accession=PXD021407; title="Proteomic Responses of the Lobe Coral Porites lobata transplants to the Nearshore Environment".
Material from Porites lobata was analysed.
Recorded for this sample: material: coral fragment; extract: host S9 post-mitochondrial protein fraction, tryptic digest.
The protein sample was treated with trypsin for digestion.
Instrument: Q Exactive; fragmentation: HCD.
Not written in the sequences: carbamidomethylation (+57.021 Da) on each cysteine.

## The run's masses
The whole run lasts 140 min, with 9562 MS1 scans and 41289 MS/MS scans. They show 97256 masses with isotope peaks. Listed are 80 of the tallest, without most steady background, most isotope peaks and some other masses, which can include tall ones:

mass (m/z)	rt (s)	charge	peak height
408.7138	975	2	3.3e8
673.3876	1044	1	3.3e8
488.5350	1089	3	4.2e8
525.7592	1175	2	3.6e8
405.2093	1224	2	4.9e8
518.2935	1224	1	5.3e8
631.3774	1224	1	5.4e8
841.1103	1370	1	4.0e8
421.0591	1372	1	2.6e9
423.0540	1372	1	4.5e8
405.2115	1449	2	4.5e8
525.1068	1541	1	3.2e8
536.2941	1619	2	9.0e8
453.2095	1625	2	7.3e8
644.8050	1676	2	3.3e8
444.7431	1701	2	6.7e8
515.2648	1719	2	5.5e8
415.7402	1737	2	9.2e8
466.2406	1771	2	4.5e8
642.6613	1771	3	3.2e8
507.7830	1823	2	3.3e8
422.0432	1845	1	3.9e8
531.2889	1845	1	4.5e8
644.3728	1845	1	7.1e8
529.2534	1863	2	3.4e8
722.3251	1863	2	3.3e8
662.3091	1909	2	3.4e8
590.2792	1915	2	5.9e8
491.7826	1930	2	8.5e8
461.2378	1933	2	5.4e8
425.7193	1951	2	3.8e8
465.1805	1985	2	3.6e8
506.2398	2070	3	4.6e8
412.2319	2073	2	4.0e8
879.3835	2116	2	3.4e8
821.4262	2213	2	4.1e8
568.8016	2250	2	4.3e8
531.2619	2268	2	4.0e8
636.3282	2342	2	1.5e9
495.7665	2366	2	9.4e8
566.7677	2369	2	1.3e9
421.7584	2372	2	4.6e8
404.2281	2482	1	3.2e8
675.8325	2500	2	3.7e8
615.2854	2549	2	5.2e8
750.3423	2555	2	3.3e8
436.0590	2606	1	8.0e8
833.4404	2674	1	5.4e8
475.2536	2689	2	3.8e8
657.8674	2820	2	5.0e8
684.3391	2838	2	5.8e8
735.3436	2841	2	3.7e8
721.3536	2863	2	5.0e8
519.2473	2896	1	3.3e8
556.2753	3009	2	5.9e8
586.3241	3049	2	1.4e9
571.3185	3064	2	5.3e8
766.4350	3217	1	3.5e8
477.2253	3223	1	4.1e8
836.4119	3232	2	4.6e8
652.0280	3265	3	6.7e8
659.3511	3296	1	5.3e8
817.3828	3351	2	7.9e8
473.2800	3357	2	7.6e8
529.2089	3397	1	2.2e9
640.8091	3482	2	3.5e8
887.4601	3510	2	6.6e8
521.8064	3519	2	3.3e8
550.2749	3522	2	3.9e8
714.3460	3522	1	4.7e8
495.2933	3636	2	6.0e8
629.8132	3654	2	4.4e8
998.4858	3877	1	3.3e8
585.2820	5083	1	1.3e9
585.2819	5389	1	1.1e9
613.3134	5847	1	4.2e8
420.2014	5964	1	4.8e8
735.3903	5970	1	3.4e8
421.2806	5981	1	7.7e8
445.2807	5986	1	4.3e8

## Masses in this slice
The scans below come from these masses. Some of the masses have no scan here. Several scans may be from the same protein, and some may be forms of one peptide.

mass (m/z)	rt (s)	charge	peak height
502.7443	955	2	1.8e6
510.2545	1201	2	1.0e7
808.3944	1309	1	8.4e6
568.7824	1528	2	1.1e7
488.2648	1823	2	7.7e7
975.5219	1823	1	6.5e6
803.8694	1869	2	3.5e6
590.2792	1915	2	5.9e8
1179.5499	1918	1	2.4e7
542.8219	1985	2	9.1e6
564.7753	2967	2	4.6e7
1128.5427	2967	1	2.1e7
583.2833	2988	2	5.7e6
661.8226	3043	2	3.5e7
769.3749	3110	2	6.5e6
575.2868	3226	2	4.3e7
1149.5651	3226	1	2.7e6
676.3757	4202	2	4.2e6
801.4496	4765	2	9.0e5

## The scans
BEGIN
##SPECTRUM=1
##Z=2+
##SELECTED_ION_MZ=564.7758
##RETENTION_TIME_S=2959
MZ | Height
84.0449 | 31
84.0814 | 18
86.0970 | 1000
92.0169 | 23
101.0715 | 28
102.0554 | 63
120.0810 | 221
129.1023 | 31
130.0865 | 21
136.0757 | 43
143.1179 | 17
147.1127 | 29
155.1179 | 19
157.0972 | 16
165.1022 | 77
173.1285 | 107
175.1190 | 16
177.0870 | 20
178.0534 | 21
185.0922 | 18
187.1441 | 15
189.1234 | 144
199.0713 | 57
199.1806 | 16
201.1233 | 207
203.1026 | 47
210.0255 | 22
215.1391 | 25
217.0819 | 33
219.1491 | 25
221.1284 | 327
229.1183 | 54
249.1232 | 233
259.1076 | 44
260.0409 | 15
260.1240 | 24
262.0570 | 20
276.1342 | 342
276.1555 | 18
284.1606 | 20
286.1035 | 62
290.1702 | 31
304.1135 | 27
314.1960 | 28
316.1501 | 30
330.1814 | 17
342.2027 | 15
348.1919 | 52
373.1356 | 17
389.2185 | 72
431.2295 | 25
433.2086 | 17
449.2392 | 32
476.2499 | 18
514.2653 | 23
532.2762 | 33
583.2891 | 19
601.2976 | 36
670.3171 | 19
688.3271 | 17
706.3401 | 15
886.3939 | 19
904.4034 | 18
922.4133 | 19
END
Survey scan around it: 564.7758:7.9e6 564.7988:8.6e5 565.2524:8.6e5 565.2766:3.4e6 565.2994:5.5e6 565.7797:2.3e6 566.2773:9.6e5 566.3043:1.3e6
Identified fragments: 189.1234 y2 | 276.1555 y3 | 249.1232 b2 | 348.1919 b3 | 449.2392 b4 | 330.1814 b3-H2O | 431.2295 b4-H2O | 532.2762 b5-H2O | 706.3401 b7-H2O | 922.4133 b9-H2O | 221.1284 a2 | 173.1285 int VT-CO | 185.0922 int TT-H2O | 199.0713 int SE-H2O | 201.1233 int VT | 203.1026 int TT | 217.0819 int SE | 286.1035 int SSE-H2O | 304.1135 int SSE | 84.0449 imm E-H2O | 86.0970 imm L/I | 102.0554 imm E | 120.0810 imm F
Candidate: TFVTTSSESLG
Probability: 0.99
Source protein: Adenylyl cyclase-associated protein (PLOB_00029836, A0ABN8NUV2)

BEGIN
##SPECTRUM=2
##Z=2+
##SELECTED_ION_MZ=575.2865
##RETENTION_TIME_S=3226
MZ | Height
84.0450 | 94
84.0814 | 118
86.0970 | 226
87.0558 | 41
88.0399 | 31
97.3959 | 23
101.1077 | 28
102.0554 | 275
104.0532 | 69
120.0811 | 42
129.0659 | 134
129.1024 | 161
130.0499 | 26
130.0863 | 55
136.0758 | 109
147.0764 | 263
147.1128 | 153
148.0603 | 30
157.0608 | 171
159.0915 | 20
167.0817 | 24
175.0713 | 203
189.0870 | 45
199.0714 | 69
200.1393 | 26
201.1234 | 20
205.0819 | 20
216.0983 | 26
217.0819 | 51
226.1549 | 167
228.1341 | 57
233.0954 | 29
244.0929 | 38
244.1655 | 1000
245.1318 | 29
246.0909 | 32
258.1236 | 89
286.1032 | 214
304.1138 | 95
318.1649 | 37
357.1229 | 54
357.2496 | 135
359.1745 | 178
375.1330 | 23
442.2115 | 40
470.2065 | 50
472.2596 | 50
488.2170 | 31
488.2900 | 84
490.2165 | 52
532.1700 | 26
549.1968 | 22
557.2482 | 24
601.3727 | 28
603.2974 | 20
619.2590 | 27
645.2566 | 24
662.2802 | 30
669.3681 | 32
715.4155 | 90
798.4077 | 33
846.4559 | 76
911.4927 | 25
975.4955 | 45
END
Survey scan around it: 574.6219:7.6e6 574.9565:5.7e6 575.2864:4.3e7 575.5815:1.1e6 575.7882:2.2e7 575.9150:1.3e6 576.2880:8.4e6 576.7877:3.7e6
Identified fragments: 147.1128 y1 | 244.1655 y2 | 357.2496 y3 | 488.2900 y4 | 601.3727 y5 | 715.4155 y6 | 846.4559 y7 | 975.4955 y8 | 175.0713 b2 | 304.1138 b3 | 549.1968 b5 | 662.2802 b6 | 129.1024 y1-H2O | 130.0863 y1-NH3 | 226.1549 y2-H2O | 157.0608 b2-H2O | 286.1032 b3-H2O | 532.1700 b5-NH3 | 645.2566 b6-NH3 | 147.0764 a2 | 189.0870 int SE-CO | 199.0714 int SE-H2O | 200.1393 int NI-CO | 217.0819 int SE | 228.1341 int NI | 245.1318 int IM | 246.0909 int MN | 357.1229 int EMN-H2O | 359.1745 int MNI | 375.1330 int EMN | 472.2596 int NIML | 488.2170 int EMNI | 490.2165 int MNIM | 84.0450 imm E-H2O | 84.0814 imm K-NH3 | 86.0970 imm L/I | 87.0558 imm N | 101.1077 imm K | 102.0554 imm E | 104.0532 imm M
Candidate: SSEMNIMLPK
Probability: 0.99
Source protein: Adenylyl cyclase-associated protein (PLOB_00029836, A0ABN8NUV2)

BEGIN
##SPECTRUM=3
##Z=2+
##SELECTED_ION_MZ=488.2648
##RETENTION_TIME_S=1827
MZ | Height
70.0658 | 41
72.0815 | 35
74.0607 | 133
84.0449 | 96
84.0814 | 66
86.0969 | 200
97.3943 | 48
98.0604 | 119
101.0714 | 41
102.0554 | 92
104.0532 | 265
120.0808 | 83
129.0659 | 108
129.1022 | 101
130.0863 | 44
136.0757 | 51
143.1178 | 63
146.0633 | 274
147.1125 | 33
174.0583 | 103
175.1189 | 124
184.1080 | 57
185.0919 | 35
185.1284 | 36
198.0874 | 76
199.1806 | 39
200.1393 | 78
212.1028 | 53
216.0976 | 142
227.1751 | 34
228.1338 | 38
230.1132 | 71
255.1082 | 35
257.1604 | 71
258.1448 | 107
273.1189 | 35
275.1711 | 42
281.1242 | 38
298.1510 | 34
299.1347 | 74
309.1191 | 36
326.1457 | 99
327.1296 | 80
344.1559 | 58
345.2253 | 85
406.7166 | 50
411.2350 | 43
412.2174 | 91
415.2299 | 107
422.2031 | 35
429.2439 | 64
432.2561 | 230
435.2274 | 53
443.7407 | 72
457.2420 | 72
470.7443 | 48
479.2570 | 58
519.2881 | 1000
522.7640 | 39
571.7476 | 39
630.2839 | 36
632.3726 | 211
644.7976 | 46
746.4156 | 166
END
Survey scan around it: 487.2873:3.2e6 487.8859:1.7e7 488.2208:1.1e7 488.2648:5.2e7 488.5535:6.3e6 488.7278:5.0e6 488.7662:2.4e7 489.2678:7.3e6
Identified fragments: 175.1189 y1 | 345.2253 y3 | 432.2561 y4 | 519.2881 y5 | 632.3726 y6 | 746.4156 y7 | 129.0659 b2 | 230.1132 b3 | 344.1559 b4 | 457.2420 b5 | 415.2299 y4-NH3 | 443.7407 y9-H2O^2 | 212.1028 b3-H2O | 326.1457 b4-H2O | 327.1296 b4-NH3 | 101.0714 a2 | 429.2439 a5 | 479.2570 precursor-H2O^2 | 198.0874 int TN-H2O | 200.1393 int NI-CO | 216.0976 int TN | 228.1338 int NI | 255.1082 int GTN-H2O | 258.1448 int SGL | 273.1189 int GTN | 74.0607 imm T | 86.0969 imm L/I
Candidate: AGTNISSGLR
Probability: 0.99
Source protein: Adenylyl cyclase-associated protein (PLOB_00029836, A0ABN8NUV2)

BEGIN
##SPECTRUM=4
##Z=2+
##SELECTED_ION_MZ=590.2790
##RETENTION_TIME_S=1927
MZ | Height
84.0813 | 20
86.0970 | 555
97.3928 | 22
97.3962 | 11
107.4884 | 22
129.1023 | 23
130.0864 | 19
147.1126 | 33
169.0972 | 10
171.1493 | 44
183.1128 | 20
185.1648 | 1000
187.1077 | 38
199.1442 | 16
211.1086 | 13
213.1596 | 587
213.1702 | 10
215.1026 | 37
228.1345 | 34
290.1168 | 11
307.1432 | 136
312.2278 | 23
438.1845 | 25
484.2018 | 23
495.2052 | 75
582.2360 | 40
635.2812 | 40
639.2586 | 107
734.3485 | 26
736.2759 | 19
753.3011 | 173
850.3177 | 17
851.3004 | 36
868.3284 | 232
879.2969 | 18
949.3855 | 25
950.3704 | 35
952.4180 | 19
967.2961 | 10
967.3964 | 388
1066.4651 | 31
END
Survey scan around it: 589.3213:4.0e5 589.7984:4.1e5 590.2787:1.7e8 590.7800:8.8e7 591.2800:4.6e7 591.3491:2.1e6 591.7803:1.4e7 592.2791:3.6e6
Identified fragments: 147.1126 y1 | 307.1432 y2 | 635.2812 y5 | 734.3485 y6 | 952.4180 y8 | 1066.4651 y9 | 228.1345 b2 | 129.1023 y1-H2O | 130.0864 y1-NH3 | 290.1168 y2-NH3 | 211.1086 b2-NH3 | 84.0813 imm K-NH3 | 86.0970 imm L/I
Candidate: INSMVVDNCK
Probability: 0.99
Source protein: Adenylyl cyclase-associated protein (PLOB_00029836, A0ABN8NUV2)

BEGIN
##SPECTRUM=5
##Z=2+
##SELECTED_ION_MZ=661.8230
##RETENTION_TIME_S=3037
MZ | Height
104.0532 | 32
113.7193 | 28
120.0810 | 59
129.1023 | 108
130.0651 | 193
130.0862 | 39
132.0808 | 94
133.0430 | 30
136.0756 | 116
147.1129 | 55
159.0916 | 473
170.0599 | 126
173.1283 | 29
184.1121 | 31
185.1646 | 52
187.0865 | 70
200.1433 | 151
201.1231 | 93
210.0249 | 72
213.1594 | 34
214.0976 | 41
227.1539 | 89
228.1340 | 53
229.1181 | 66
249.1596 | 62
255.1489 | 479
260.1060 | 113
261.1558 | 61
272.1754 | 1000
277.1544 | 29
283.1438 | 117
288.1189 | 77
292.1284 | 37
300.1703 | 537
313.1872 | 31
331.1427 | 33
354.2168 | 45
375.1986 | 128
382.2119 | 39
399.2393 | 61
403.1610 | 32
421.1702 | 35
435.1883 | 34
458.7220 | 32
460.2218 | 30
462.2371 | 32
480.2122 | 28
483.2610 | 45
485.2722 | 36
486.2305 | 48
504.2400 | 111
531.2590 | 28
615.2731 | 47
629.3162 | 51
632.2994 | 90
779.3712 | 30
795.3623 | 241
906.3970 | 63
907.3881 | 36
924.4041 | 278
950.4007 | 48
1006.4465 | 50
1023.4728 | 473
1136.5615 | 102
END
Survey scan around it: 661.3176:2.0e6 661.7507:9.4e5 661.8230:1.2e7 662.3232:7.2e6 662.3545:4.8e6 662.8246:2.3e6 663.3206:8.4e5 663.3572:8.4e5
Identified fragments: 147.1129 y1 | 261.1558 y2 | 375.1986 y3 | 504.2400 y4 | 632.2994 y5 | 795.3623 y6 | 924.4041 y7 | 1023.4728 y8 | 1136.5615 y9 | 300.1703 b2 | 399.2393 b3 | 129.1023 y1-H2O | 130.0862 y1-NH3 | 486.2305 y4-H2O | 615.2731 y5-NH3 | 906.3970 y7-H2O | 1006.4465 y8-NH3 | 272.1754 a2 | 185.1646 int LV-CO | 201.1231 int VE-CO | 213.1594 int LV | 229.1181 int VE | 292.1284 int YQ | 403.1610 int EYQ-H2O | 421.1702 int EYQ | 136.0756 imm Y | 159.0916 imm W
Candidate: WLVEYQENNK
Probability: 0.99
Source protein: Adenylyl cyclase-associated protein (PLOB_00029836, A0ABN8NUV2)

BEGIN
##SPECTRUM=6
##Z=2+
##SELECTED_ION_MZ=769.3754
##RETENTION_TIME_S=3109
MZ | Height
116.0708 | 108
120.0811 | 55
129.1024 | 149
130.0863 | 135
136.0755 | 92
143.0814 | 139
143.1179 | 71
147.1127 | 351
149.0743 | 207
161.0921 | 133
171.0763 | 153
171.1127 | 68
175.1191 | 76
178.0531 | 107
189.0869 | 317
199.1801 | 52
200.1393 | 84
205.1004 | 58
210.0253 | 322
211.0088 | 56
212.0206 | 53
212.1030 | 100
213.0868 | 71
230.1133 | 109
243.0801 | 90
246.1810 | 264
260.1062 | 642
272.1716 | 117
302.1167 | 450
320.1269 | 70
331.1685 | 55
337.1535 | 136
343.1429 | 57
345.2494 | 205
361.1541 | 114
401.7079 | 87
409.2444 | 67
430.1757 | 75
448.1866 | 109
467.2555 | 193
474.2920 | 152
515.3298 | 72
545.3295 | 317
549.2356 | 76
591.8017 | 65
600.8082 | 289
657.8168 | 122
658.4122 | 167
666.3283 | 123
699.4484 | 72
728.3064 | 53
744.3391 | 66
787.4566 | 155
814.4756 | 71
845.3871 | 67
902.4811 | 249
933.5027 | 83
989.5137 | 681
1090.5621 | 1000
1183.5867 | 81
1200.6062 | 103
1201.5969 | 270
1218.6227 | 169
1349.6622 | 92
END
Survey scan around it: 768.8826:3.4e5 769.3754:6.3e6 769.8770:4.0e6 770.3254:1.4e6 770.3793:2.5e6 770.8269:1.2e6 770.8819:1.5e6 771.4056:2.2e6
Identified fragments: 147.1127 y1 | 246.1810 y2 | 345.2494 y3 | 474.2920 y4 | 545.3295 y5 | 658.4122 y6 | 787.4566 y7 | 902.4811 y8 | 989.5137 y9 | 1090.5621 y10 | 1218.6227 y11 | 1349.6622 y12 | 189.0869 b2 | 320.1269 b3 | 448.1866 b4 | 549.2356 b5 | 129.1024 y1-H2O | 130.0863 y1-NH3 | 1200.6062 y11-H2O | 1201.5969 y11-NH3 | 600.8082 y11-H2O^2 | 666.3283 y12-H2O^2 | 171.0763 b2-H2O | 302.1167 b3-H2O | 430.1757 b4-H2O | 161.0921 a2 | 212.1030 int QT-H2O | 230.1133 int QT | 260.1062 int MQ | 343.1429 int TMQ-H2O | 361.1541 int TMQ
Candidate: STMQTSDEIAEVVK
Probability: 0.99
Source protein: Uncharacterized protein (PLOB_00043882, A0ABN8PI87)

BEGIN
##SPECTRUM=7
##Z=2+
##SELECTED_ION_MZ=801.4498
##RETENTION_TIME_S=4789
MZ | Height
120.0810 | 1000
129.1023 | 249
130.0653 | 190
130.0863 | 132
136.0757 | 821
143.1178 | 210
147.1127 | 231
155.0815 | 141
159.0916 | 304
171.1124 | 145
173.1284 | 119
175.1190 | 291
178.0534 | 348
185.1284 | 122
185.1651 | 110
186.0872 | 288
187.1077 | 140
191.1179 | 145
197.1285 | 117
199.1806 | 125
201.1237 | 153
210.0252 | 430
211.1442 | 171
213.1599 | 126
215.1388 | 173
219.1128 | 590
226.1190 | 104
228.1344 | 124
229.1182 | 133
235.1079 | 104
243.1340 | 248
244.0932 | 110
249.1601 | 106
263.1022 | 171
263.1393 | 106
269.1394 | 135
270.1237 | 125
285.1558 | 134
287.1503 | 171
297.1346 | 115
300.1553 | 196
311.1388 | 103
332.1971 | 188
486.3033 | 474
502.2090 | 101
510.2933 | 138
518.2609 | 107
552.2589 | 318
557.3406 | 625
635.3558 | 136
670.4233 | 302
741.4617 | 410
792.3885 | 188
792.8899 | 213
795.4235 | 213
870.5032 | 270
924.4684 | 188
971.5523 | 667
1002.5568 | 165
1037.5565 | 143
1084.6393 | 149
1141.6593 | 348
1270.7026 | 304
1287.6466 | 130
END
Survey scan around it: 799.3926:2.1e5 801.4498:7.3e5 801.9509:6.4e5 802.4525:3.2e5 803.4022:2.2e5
Identified fragments: 175.1190 y1 | 486.3033 y4 | 557.3406 y5 | 670.4233 y6 | 741.4617 y7 | 870.5032 y8 | 971.5523 y9 | 1084.6393 y10 | 1141.6593 y11 | 1270.7026 y12 | 219.1128 b2 | 332.1971 b3 | 518.2609 b5 | 191.1179 a2 | 300.1553 int IEG | 120.0810 imm F
Candidate: FAIEGLTEAIAPTLR
Probability: 0.99
Source protein: Uncharacterized protein (PLOB_00043882, A0ABN8PI87)

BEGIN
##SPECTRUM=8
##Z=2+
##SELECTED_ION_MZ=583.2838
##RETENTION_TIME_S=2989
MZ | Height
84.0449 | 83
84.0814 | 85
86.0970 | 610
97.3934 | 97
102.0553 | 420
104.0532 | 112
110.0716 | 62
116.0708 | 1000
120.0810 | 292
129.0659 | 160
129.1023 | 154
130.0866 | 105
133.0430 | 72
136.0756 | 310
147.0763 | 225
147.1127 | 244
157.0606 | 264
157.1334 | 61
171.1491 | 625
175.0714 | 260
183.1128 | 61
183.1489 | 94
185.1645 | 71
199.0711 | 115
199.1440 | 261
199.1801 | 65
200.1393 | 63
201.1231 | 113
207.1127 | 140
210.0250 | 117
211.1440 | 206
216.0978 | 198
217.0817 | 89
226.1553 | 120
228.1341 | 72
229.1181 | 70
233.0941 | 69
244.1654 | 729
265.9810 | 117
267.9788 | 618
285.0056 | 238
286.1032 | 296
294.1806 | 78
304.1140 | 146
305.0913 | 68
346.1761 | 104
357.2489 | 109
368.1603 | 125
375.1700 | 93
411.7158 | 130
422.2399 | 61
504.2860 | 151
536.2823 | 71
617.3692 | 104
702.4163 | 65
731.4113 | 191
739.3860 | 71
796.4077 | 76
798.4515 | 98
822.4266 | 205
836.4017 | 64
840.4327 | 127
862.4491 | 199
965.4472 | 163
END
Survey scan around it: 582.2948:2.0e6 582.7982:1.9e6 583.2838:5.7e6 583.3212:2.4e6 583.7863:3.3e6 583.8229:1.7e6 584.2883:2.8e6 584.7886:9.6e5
Relative to scan 2, the neutral mass is about 15.99 Da heavier. The peaks in common include that scan's b2, b3, y1, y2 and y3. Moved by the same mass: scan 2's y4 to 504.2860, y5 to 617.3692, y6 to 731.4113, y7 to 862.4491.
Identified fragments: 147.1127 y1 | 244.1654 y2 | 357.2489 y3 | 504.2860 y4 | 617.3692 y5 | 731.4113 y6 | 862.4491 y7 | 175.0714 b2 | 304.1140 b3 | 129.1023 y1-H2O | 130.0866 y1-NH3 | 226.1553 y2-H2O | 798.4515 y7-CH4SO | 157.0606 b2-H2O | 286.1032 b3-H2O | 147.0763 a2 | 375.1700 int NIM[Oxidation] | 84.0449 imm E-H2O | 84.0814 imm K-NH3 | 86.0970 imm L/I | 102.0553 imm E | 104.0532 imm M
Candidate: SSEMNIM[Oxidation]LPK
Probability: 0.99
Source protein: Adenylyl cyclase-associated protein (PLOB_00029836, A0ABN8NUV2)

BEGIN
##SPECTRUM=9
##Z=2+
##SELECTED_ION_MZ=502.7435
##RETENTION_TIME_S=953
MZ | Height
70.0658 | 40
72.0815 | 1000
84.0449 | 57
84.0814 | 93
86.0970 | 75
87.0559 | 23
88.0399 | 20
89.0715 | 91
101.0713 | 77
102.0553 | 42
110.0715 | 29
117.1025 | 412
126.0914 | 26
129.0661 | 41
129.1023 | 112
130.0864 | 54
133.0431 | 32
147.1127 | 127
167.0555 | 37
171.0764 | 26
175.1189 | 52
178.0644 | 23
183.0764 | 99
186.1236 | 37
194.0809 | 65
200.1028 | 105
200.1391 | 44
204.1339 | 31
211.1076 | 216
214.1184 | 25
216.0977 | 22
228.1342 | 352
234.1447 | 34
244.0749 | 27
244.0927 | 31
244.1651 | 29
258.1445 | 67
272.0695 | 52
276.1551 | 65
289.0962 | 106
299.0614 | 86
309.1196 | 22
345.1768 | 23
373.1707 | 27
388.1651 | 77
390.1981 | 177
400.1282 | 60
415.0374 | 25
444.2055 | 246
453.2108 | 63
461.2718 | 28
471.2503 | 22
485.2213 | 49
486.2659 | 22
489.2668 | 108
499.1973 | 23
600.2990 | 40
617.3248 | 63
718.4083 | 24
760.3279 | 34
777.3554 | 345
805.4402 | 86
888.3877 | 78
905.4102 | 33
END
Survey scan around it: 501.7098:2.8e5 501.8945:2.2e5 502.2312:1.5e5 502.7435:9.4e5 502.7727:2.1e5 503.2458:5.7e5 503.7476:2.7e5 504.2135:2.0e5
Identified fragments: 147.1127 y1 | 276.1551 y2 | 390.1981 y3 | 489.2668 y4 | 617.3248 y5 | 777.3554 y6 | 905.4102 y7 | 453.2108 y7^2 | 228.1342 b2 | 388.1651 b3 | 129.1023 y1-H2O | 130.0864 y1-NH3 | 258.1445 y2-H2O | 373.1707 y3-NH3 | 600.2990 y5-NH3 | 760.3279 y6-NH3 | 888.3877 y7-NH3 | 444.2055 y7-H2O^2 | 211.1076 b2-NH3 | 499.1973 b4-NH3 | 200.1391 a2 | 186.1236 int VN-CO | 214.1184 int VN | 216.0977 int NE-CO | 244.0927 int NE | 289.0962 int QC | 72.0815 imm V | 84.0449 imm E-H2O | 84.0814 imm K-NH3 | 87.0559 imm N | 101.0713 imm Q | 102.0553 imm E | 133.0431 imm C(cam)
Candidate: VQCQVNEK
Probability: 0.99
Source protein: Adenylyl cyclase-associated protein (PLOB_00029836, A0ABN8NUV2)

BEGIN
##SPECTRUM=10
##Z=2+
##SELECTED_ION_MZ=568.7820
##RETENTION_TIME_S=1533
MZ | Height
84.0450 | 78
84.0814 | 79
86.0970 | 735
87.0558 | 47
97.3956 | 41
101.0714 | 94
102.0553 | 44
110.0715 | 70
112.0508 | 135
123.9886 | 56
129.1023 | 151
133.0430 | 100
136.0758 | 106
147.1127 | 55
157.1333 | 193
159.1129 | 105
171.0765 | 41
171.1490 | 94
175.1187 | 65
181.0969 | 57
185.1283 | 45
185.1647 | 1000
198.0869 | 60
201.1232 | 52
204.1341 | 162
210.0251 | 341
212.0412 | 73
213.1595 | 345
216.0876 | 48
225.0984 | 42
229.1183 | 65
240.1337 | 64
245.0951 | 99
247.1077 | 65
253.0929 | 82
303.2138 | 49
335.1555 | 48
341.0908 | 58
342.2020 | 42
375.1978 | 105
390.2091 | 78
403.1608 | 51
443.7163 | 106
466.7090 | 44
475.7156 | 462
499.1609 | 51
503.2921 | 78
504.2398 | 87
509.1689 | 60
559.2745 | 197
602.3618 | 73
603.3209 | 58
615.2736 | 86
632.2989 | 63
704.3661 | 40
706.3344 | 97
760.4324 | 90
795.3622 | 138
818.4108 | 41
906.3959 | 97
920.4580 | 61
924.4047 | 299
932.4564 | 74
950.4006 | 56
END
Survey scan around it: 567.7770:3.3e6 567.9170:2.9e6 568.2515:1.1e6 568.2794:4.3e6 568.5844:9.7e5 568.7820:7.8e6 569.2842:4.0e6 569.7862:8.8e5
Compared with scan 5, the neutral mass is about 186.08 Da lighter. Recurring here: scan 5's y1, y3, y4, y5, y6 and y7. Shifted by that mass: that scan's b3 to 213.1595 (b2 here).
Identified fragments: 147.1127 y1 | 375.1978 y3 | 504.2398 y4 | 632.2989 y5 | 795.3622 y6 | 924.4047 y7 | 213.1595 b2 | 342.2020 b3 | 129.1023 y1-H2O | 615.2736 y5-NH3 | 906.3959 y7-H2O | 185.1647 a2 | 201.1232 int VE-CO | 229.1183 int VE | 84.0450 imm E-H2O | 84.0814 imm K-NH3 | 86.0970 imm L/I | 87.0558 imm N | 101.0714 imm Q | 102.0553 imm E | 136.0758 imm Y
Candidate: LVEYQENNK
Probability: 0.99
Source protein: Adenylyl cyclase-associated protein (PLOB_00029836, A0ABN8NUV2)

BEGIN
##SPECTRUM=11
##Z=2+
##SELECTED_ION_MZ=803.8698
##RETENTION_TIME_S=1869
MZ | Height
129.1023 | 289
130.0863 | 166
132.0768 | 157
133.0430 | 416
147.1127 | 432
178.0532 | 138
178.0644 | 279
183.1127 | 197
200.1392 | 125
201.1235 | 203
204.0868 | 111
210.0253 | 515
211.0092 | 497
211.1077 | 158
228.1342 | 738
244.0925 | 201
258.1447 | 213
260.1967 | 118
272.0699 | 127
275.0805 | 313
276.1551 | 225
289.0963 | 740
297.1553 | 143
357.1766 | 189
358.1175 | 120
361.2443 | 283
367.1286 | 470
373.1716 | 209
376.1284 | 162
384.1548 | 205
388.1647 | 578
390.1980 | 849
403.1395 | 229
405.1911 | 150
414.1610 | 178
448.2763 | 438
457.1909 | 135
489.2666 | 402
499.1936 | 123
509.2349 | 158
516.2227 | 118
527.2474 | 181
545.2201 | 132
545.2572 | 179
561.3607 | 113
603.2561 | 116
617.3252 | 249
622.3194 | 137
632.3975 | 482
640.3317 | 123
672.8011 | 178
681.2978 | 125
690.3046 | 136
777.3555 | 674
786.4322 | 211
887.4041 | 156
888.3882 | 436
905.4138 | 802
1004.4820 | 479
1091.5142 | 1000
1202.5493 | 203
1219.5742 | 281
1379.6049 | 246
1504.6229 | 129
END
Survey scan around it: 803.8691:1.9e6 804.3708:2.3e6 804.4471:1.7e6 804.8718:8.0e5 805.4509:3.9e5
Relative to scan 9, the neutral mass is about 602.25 Da heavier. Shared peaks include scan 9's y1, y2, y3, y4, y5, y6 and y7.
Identified fragments: 147.1127 y1 | 276.1551 y2 | 390.1980 y3 | 489.2666 y4 | 617.3252 y5 | 777.3555 y6 | 905.4138 y7 | 1004.4820 y8 | 1091.5142 y9 | 1219.5742 y10 | 1379.6049 y11 | 690.3046 y11^2 | 228.1342 b2 | 388.1647 b3 | 516.2227 b4 | 603.2561 b5 | 129.1023 y1-H2O | 130.0863 y1-NH3 | 258.1447 y2-H2O | 373.1716 y3-NH3 | 887.4041 y7-H2O | 888.3882 y7-NH3 | 1202.5493 y10-NH3 | 681.2978 y11-H2O^2 | 211.1077 b2-NH3 | 499.1936 b4-NH3 | 200.1392 a2 | 244.0925 int NE | 275.0805 int NC | 289.0963 int CQ | 358.1175 int CQS-H2O | 376.1284 int CQS | 403.1395 int NCQ | 133.0430 imm C(cam)
Candidate: INCQSVQCQVNEK
Probability: 0.99
Source protein: Adenylyl cyclase-associated protein (PLOB_00029836, A0ABN8NUV2)

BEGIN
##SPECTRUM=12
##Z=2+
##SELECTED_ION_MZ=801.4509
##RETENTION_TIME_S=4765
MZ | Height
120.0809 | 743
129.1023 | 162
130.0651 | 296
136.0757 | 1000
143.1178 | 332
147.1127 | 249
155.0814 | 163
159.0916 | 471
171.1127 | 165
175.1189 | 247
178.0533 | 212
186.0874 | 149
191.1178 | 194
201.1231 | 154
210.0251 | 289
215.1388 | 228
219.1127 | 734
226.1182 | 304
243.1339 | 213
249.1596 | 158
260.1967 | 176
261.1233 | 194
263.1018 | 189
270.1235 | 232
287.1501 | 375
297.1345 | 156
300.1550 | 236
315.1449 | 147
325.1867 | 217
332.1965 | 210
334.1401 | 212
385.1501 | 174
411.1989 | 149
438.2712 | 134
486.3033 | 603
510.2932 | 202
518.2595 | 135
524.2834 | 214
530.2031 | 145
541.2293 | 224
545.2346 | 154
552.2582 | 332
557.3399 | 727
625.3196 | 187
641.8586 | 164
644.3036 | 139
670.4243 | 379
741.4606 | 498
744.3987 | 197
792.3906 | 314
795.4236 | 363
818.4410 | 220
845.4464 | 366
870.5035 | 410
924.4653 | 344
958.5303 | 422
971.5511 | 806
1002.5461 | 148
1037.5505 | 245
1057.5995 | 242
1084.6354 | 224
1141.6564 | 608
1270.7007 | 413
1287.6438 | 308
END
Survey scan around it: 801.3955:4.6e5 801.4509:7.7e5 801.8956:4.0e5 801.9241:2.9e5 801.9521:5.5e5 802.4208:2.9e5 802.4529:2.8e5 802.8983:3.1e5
The same precursor as scan 7 and at about the same time. Recurring here: scan 7's y5, y6, y7, y8, y9, y10, y11 and y12.
Identified fragments: 175.1189 y1 | 486.3033 y4 | 557.3399 y5 | 670.4243 y6 | 741.4606 y7 | 870.5035 y8 | 971.5511 y9 | 1084.6354 y10 | 1141.6564 y11 | 1270.7007 y12 | 219.1127 b2 | 332.1965 b3 | 518.2595 b5 | 191.1178 a2 | 300.1550 int IEG | 120.0809 imm F
Candidate: FAIEGLTEAIAPTLR
Probability: 0.99
Source protein: Uncharacterized protein (PLOB_00043882, A0ABN8PI87)
Apparently also in the isolation window: GFDPGAVLTAIQQER, charge 2, m/z 801.42; its peaks: 545.2346 b6 | 644.3036 b7 | 744.3987 y6 | 845.4464 y7 | 958.5303 y8 | 1057.5995 y9

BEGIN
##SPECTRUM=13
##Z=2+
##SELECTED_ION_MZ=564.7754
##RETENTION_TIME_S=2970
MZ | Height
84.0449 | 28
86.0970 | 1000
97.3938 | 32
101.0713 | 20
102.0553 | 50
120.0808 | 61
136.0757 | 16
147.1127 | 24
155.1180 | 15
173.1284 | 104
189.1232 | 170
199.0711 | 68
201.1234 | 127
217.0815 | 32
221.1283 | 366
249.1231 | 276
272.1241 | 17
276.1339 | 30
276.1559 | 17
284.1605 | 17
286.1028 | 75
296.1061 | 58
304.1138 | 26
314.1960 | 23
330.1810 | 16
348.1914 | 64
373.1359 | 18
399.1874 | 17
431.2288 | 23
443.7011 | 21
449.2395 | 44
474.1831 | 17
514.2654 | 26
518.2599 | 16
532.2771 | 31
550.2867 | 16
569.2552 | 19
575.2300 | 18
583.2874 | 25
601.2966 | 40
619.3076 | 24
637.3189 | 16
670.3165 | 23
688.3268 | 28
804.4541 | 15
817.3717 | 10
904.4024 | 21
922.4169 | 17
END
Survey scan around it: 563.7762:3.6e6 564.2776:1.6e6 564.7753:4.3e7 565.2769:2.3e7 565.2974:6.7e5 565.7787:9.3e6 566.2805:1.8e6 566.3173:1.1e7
Same precursor as scan 1 and at about the same time. Recurring here: scan 1's b2, b3, b4, y2 and y3.
Identified fragments: 189.1232 y2 | 276.1559 y3 | 249.1231 b2 | 348.1914 b3 | 449.2395 b4 | 550.2867 b5 | 637.3189 b6 | 330.1810 b3-H2O | 431.2288 b4-H2O | 532.2771 b5-H2O | 619.3076 b6-H2O | 922.4169 b9-H2O | 221.1283 a2 | 173.1284 int VT-CO | 199.0711 int SE-H2O | 201.1234 int VT | 217.0815 int SE | 286.1028 int SSE-H2O | 304.1138 int SSE | 84.0449 imm E-H2O | 86.0970 imm L/I | 102.0553 imm E | 120.0808 imm F
Candidate: TFVTTSSESLG
Probability: 0.99
Source protein: Adenylyl cyclase-associated protein (PLOB_00029836, A0ABN8NUV2)

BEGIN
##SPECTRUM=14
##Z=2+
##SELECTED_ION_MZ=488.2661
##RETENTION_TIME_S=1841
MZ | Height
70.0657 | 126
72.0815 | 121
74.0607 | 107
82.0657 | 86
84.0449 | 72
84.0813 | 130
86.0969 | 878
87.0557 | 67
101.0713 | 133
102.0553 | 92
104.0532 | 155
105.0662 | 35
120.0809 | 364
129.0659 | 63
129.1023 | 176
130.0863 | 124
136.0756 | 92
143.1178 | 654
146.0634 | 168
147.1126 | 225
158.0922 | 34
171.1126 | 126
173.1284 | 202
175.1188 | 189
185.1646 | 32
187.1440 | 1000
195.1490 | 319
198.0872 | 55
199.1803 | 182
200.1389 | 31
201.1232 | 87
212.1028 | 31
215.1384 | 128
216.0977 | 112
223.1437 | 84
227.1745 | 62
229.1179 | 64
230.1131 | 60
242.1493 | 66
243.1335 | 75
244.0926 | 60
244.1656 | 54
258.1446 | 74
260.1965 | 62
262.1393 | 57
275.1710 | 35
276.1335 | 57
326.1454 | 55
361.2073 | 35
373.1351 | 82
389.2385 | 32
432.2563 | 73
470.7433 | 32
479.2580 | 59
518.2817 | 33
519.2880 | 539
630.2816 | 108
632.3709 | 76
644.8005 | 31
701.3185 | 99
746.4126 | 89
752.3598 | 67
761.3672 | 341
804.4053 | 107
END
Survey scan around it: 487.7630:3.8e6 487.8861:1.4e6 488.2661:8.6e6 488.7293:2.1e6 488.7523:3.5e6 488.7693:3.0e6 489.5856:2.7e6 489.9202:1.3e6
Same precursor as scan 3 and at about the same time. Recurring here: that scan's b2, b3, y1, y4, y5, y6 and y7.
Identified fragments: 175.1188 y1 | 432.2563 y4 | 519.2880 y5 | 632.3709 y6 | 746.4126 y7 | 129.0659 b2 | 230.1131 b3 | 158.0922 y1-NH3 | 212.1028 b3-H2O | 326.1454 b4-H2O | 101.0713 a2 | 479.2580 precursor-H2O^2 | 258.1446 int SGL | 74.0607 imm T | 86.0969 imm L/I | 87.0557 imm N
Candidate: AGTNISSGLR
Probability: 0.99
Source protein: Adenylyl cyclase-associated protein (PLOB_00029836, A0ABN8NUV2)

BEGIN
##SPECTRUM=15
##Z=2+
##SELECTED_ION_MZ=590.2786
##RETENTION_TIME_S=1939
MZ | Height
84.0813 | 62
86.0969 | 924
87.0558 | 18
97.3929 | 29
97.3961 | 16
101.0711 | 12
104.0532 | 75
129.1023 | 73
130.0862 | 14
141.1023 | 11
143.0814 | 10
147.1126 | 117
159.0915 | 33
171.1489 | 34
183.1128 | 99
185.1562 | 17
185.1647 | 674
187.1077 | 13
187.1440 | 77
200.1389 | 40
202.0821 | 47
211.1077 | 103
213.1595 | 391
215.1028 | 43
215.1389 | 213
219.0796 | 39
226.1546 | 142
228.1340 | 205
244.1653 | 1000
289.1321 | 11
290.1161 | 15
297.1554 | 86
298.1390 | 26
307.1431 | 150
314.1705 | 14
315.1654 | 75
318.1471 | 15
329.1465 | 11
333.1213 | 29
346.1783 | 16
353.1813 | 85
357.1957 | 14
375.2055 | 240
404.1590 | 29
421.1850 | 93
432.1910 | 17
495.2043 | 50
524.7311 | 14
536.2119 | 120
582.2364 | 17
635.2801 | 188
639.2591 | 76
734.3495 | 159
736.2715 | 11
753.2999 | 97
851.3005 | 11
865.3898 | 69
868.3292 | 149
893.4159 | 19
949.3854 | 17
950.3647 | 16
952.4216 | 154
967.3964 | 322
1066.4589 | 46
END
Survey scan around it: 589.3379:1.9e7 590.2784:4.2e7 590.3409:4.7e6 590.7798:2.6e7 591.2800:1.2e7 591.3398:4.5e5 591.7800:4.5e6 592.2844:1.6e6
The same precursor as scan 4 and at about the same time. The peaks in common include that scan's b2, y1, y2, y5, y6, y8 and y9.
Identified fragments: 147.1126 y1 | 307.1431 y2 | 421.1850 y3 | 536.2119 y4 | 635.2801 y5 | 318.1471 y5^2 | 734.3495 y6 | 865.3898 y7 | 952.4216 y8 | 1066.4589 y9 | 228.1340 b2 | 315.1654 b3 | 129.1023 y1-H2O | 130.0862 y1-NH3 | 289.1321 y2-H2O | 290.1161 y2-NH3 | 404.1590 y3-NH3 | 524.7311 y9-H2O^2 | 211.1077 b2-NH3 | 297.1554 b3-H2O | 298.1390 b3-NH3 | 200.1389 a2 | 314.1705 int VVD | 329.1465 int VDN | 333.1213 int NSM | 432.1910 int NSMV | 84.0813 imm K-NH3 | 86.0969 imm L/I | 87.0558 imm N | 104.0532 imm M
Candidate: INSMVVDNCK
Probability: 0.99
Source protein: Adenylyl cyclase-associated protein (PLOB_00029836, A0ABN8NUV2)

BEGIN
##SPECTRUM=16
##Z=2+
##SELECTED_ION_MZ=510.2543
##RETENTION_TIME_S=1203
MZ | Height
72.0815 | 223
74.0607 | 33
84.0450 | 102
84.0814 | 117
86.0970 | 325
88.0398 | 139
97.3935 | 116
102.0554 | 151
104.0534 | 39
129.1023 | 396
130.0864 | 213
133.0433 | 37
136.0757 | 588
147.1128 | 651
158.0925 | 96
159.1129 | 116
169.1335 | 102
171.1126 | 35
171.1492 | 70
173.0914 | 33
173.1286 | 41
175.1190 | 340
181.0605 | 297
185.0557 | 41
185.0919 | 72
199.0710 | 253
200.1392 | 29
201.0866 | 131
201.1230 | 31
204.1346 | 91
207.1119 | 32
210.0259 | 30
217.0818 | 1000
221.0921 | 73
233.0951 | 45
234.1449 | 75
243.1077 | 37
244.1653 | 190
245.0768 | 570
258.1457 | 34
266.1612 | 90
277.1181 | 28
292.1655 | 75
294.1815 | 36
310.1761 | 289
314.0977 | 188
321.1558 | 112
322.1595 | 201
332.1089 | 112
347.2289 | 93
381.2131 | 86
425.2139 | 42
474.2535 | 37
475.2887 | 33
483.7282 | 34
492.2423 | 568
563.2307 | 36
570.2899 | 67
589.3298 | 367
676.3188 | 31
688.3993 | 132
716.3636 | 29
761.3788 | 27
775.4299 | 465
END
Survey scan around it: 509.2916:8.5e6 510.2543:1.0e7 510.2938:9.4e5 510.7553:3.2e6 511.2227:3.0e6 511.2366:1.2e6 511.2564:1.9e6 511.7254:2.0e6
Identified fragments: 147.1128 y1 | 347.2289 y3 | 475.2887 y4 | 589.3298 y5 | 688.3993 y6 | 775.4299 y7 | 245.0768 b2 | 332.1089 b3 | 129.1023 y1-H2O | 130.0864 y1-NH3 | 314.0977 b3-H2O | 88.0398 a1 | 217.0818 a2 | 173.1286 int TV-CO | 201.1230 int TV | 243.1077 int NQ | 72.0815 imm V | 74.0607 imm T | 84.0450 imm E-H2O | 84.0814 imm K-NH3 | 102.0554 imm E
Candidate: DESVNQTVK
Probability: 0.99
Source protein: Uncharacterized protein (PLOB_00043882, A0ABN8PI87)

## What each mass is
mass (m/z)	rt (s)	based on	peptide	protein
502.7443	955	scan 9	VQCQVNEK	Adenylyl cyclase-associated protein (A0ABN8NUV2)
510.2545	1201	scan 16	DESVNQTVK	Uncharacterized protein (A0ABN8PI87)
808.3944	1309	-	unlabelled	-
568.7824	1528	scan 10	LVEYQENNK	Adenylyl cyclase-associated protein (A0ABN8NUV2)
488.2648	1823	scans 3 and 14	AGTNISSGLR	Adenylyl cyclase-associated protein (A0ABN8NUV2)
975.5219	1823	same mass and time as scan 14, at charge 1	AGTNISSGLR	Adenylyl cyclase-associated protein (A0ABN8NUV2)
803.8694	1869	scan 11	INCQSVQCQVNEK	Adenylyl cyclase-associated protein (A0ABN8NUV2)
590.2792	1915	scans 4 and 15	INSMVVDNCK	Adenylyl cyclase-associated protein (A0ABN8NUV2)
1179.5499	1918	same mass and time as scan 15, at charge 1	INSMVVDNCK	Adenylyl cyclase-associated protein (A0ABN8NUV2)
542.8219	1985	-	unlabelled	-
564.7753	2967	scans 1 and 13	TFVTTSSESLG	Adenylyl cyclase-associated protein (A0ABN8NUV2)
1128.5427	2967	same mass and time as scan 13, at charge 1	TFVTTSSESLG	Adenylyl cyclase-associated protein (A0ABN8NUV2)
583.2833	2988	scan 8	SSEMNIM[Oxidation]LPK	Adenylyl cyclase-associated protein (A0ABN8NUV2)
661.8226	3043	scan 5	WLVEYQENNK	Adenylyl cyclase-associated protein (A0ABN8NUV2)
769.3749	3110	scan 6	STMQTSDEIAEVVK	Uncharacterized protein (A0ABN8PI87)
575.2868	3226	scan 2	SSEMNIMLPK	Adenylyl cyclase-associated protein (A0ABN8NUV2)
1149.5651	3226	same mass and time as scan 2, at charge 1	SSEMNIMLPK	Adenylyl cyclase-associated protein (A0ABN8NUV2)
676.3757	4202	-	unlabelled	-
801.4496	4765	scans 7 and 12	FAIEGLTEAIAPTLR	Uncharacterized protein (A0ABN8PI87)

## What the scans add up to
- Scans 1, 2, 3, 4, 5, 8, 9, 10, 11, 13, 14 and 15: 8 peptides of Adenylyl cyclase-associated protein (PLOB_00029836, A0ABN8NUV2). These scans cover residues 258-267, 317-326, 355-364, 380-392, 422-431 and 454-464 of its 464 residues.
- Scans 6, 7, 12 and 16: 3 peptides of Uncharacterized protein (PLOB_00043882, A0ABN8PI87). These scans cover residues 68-76, 161-175 and 230-243 of its 290 residues.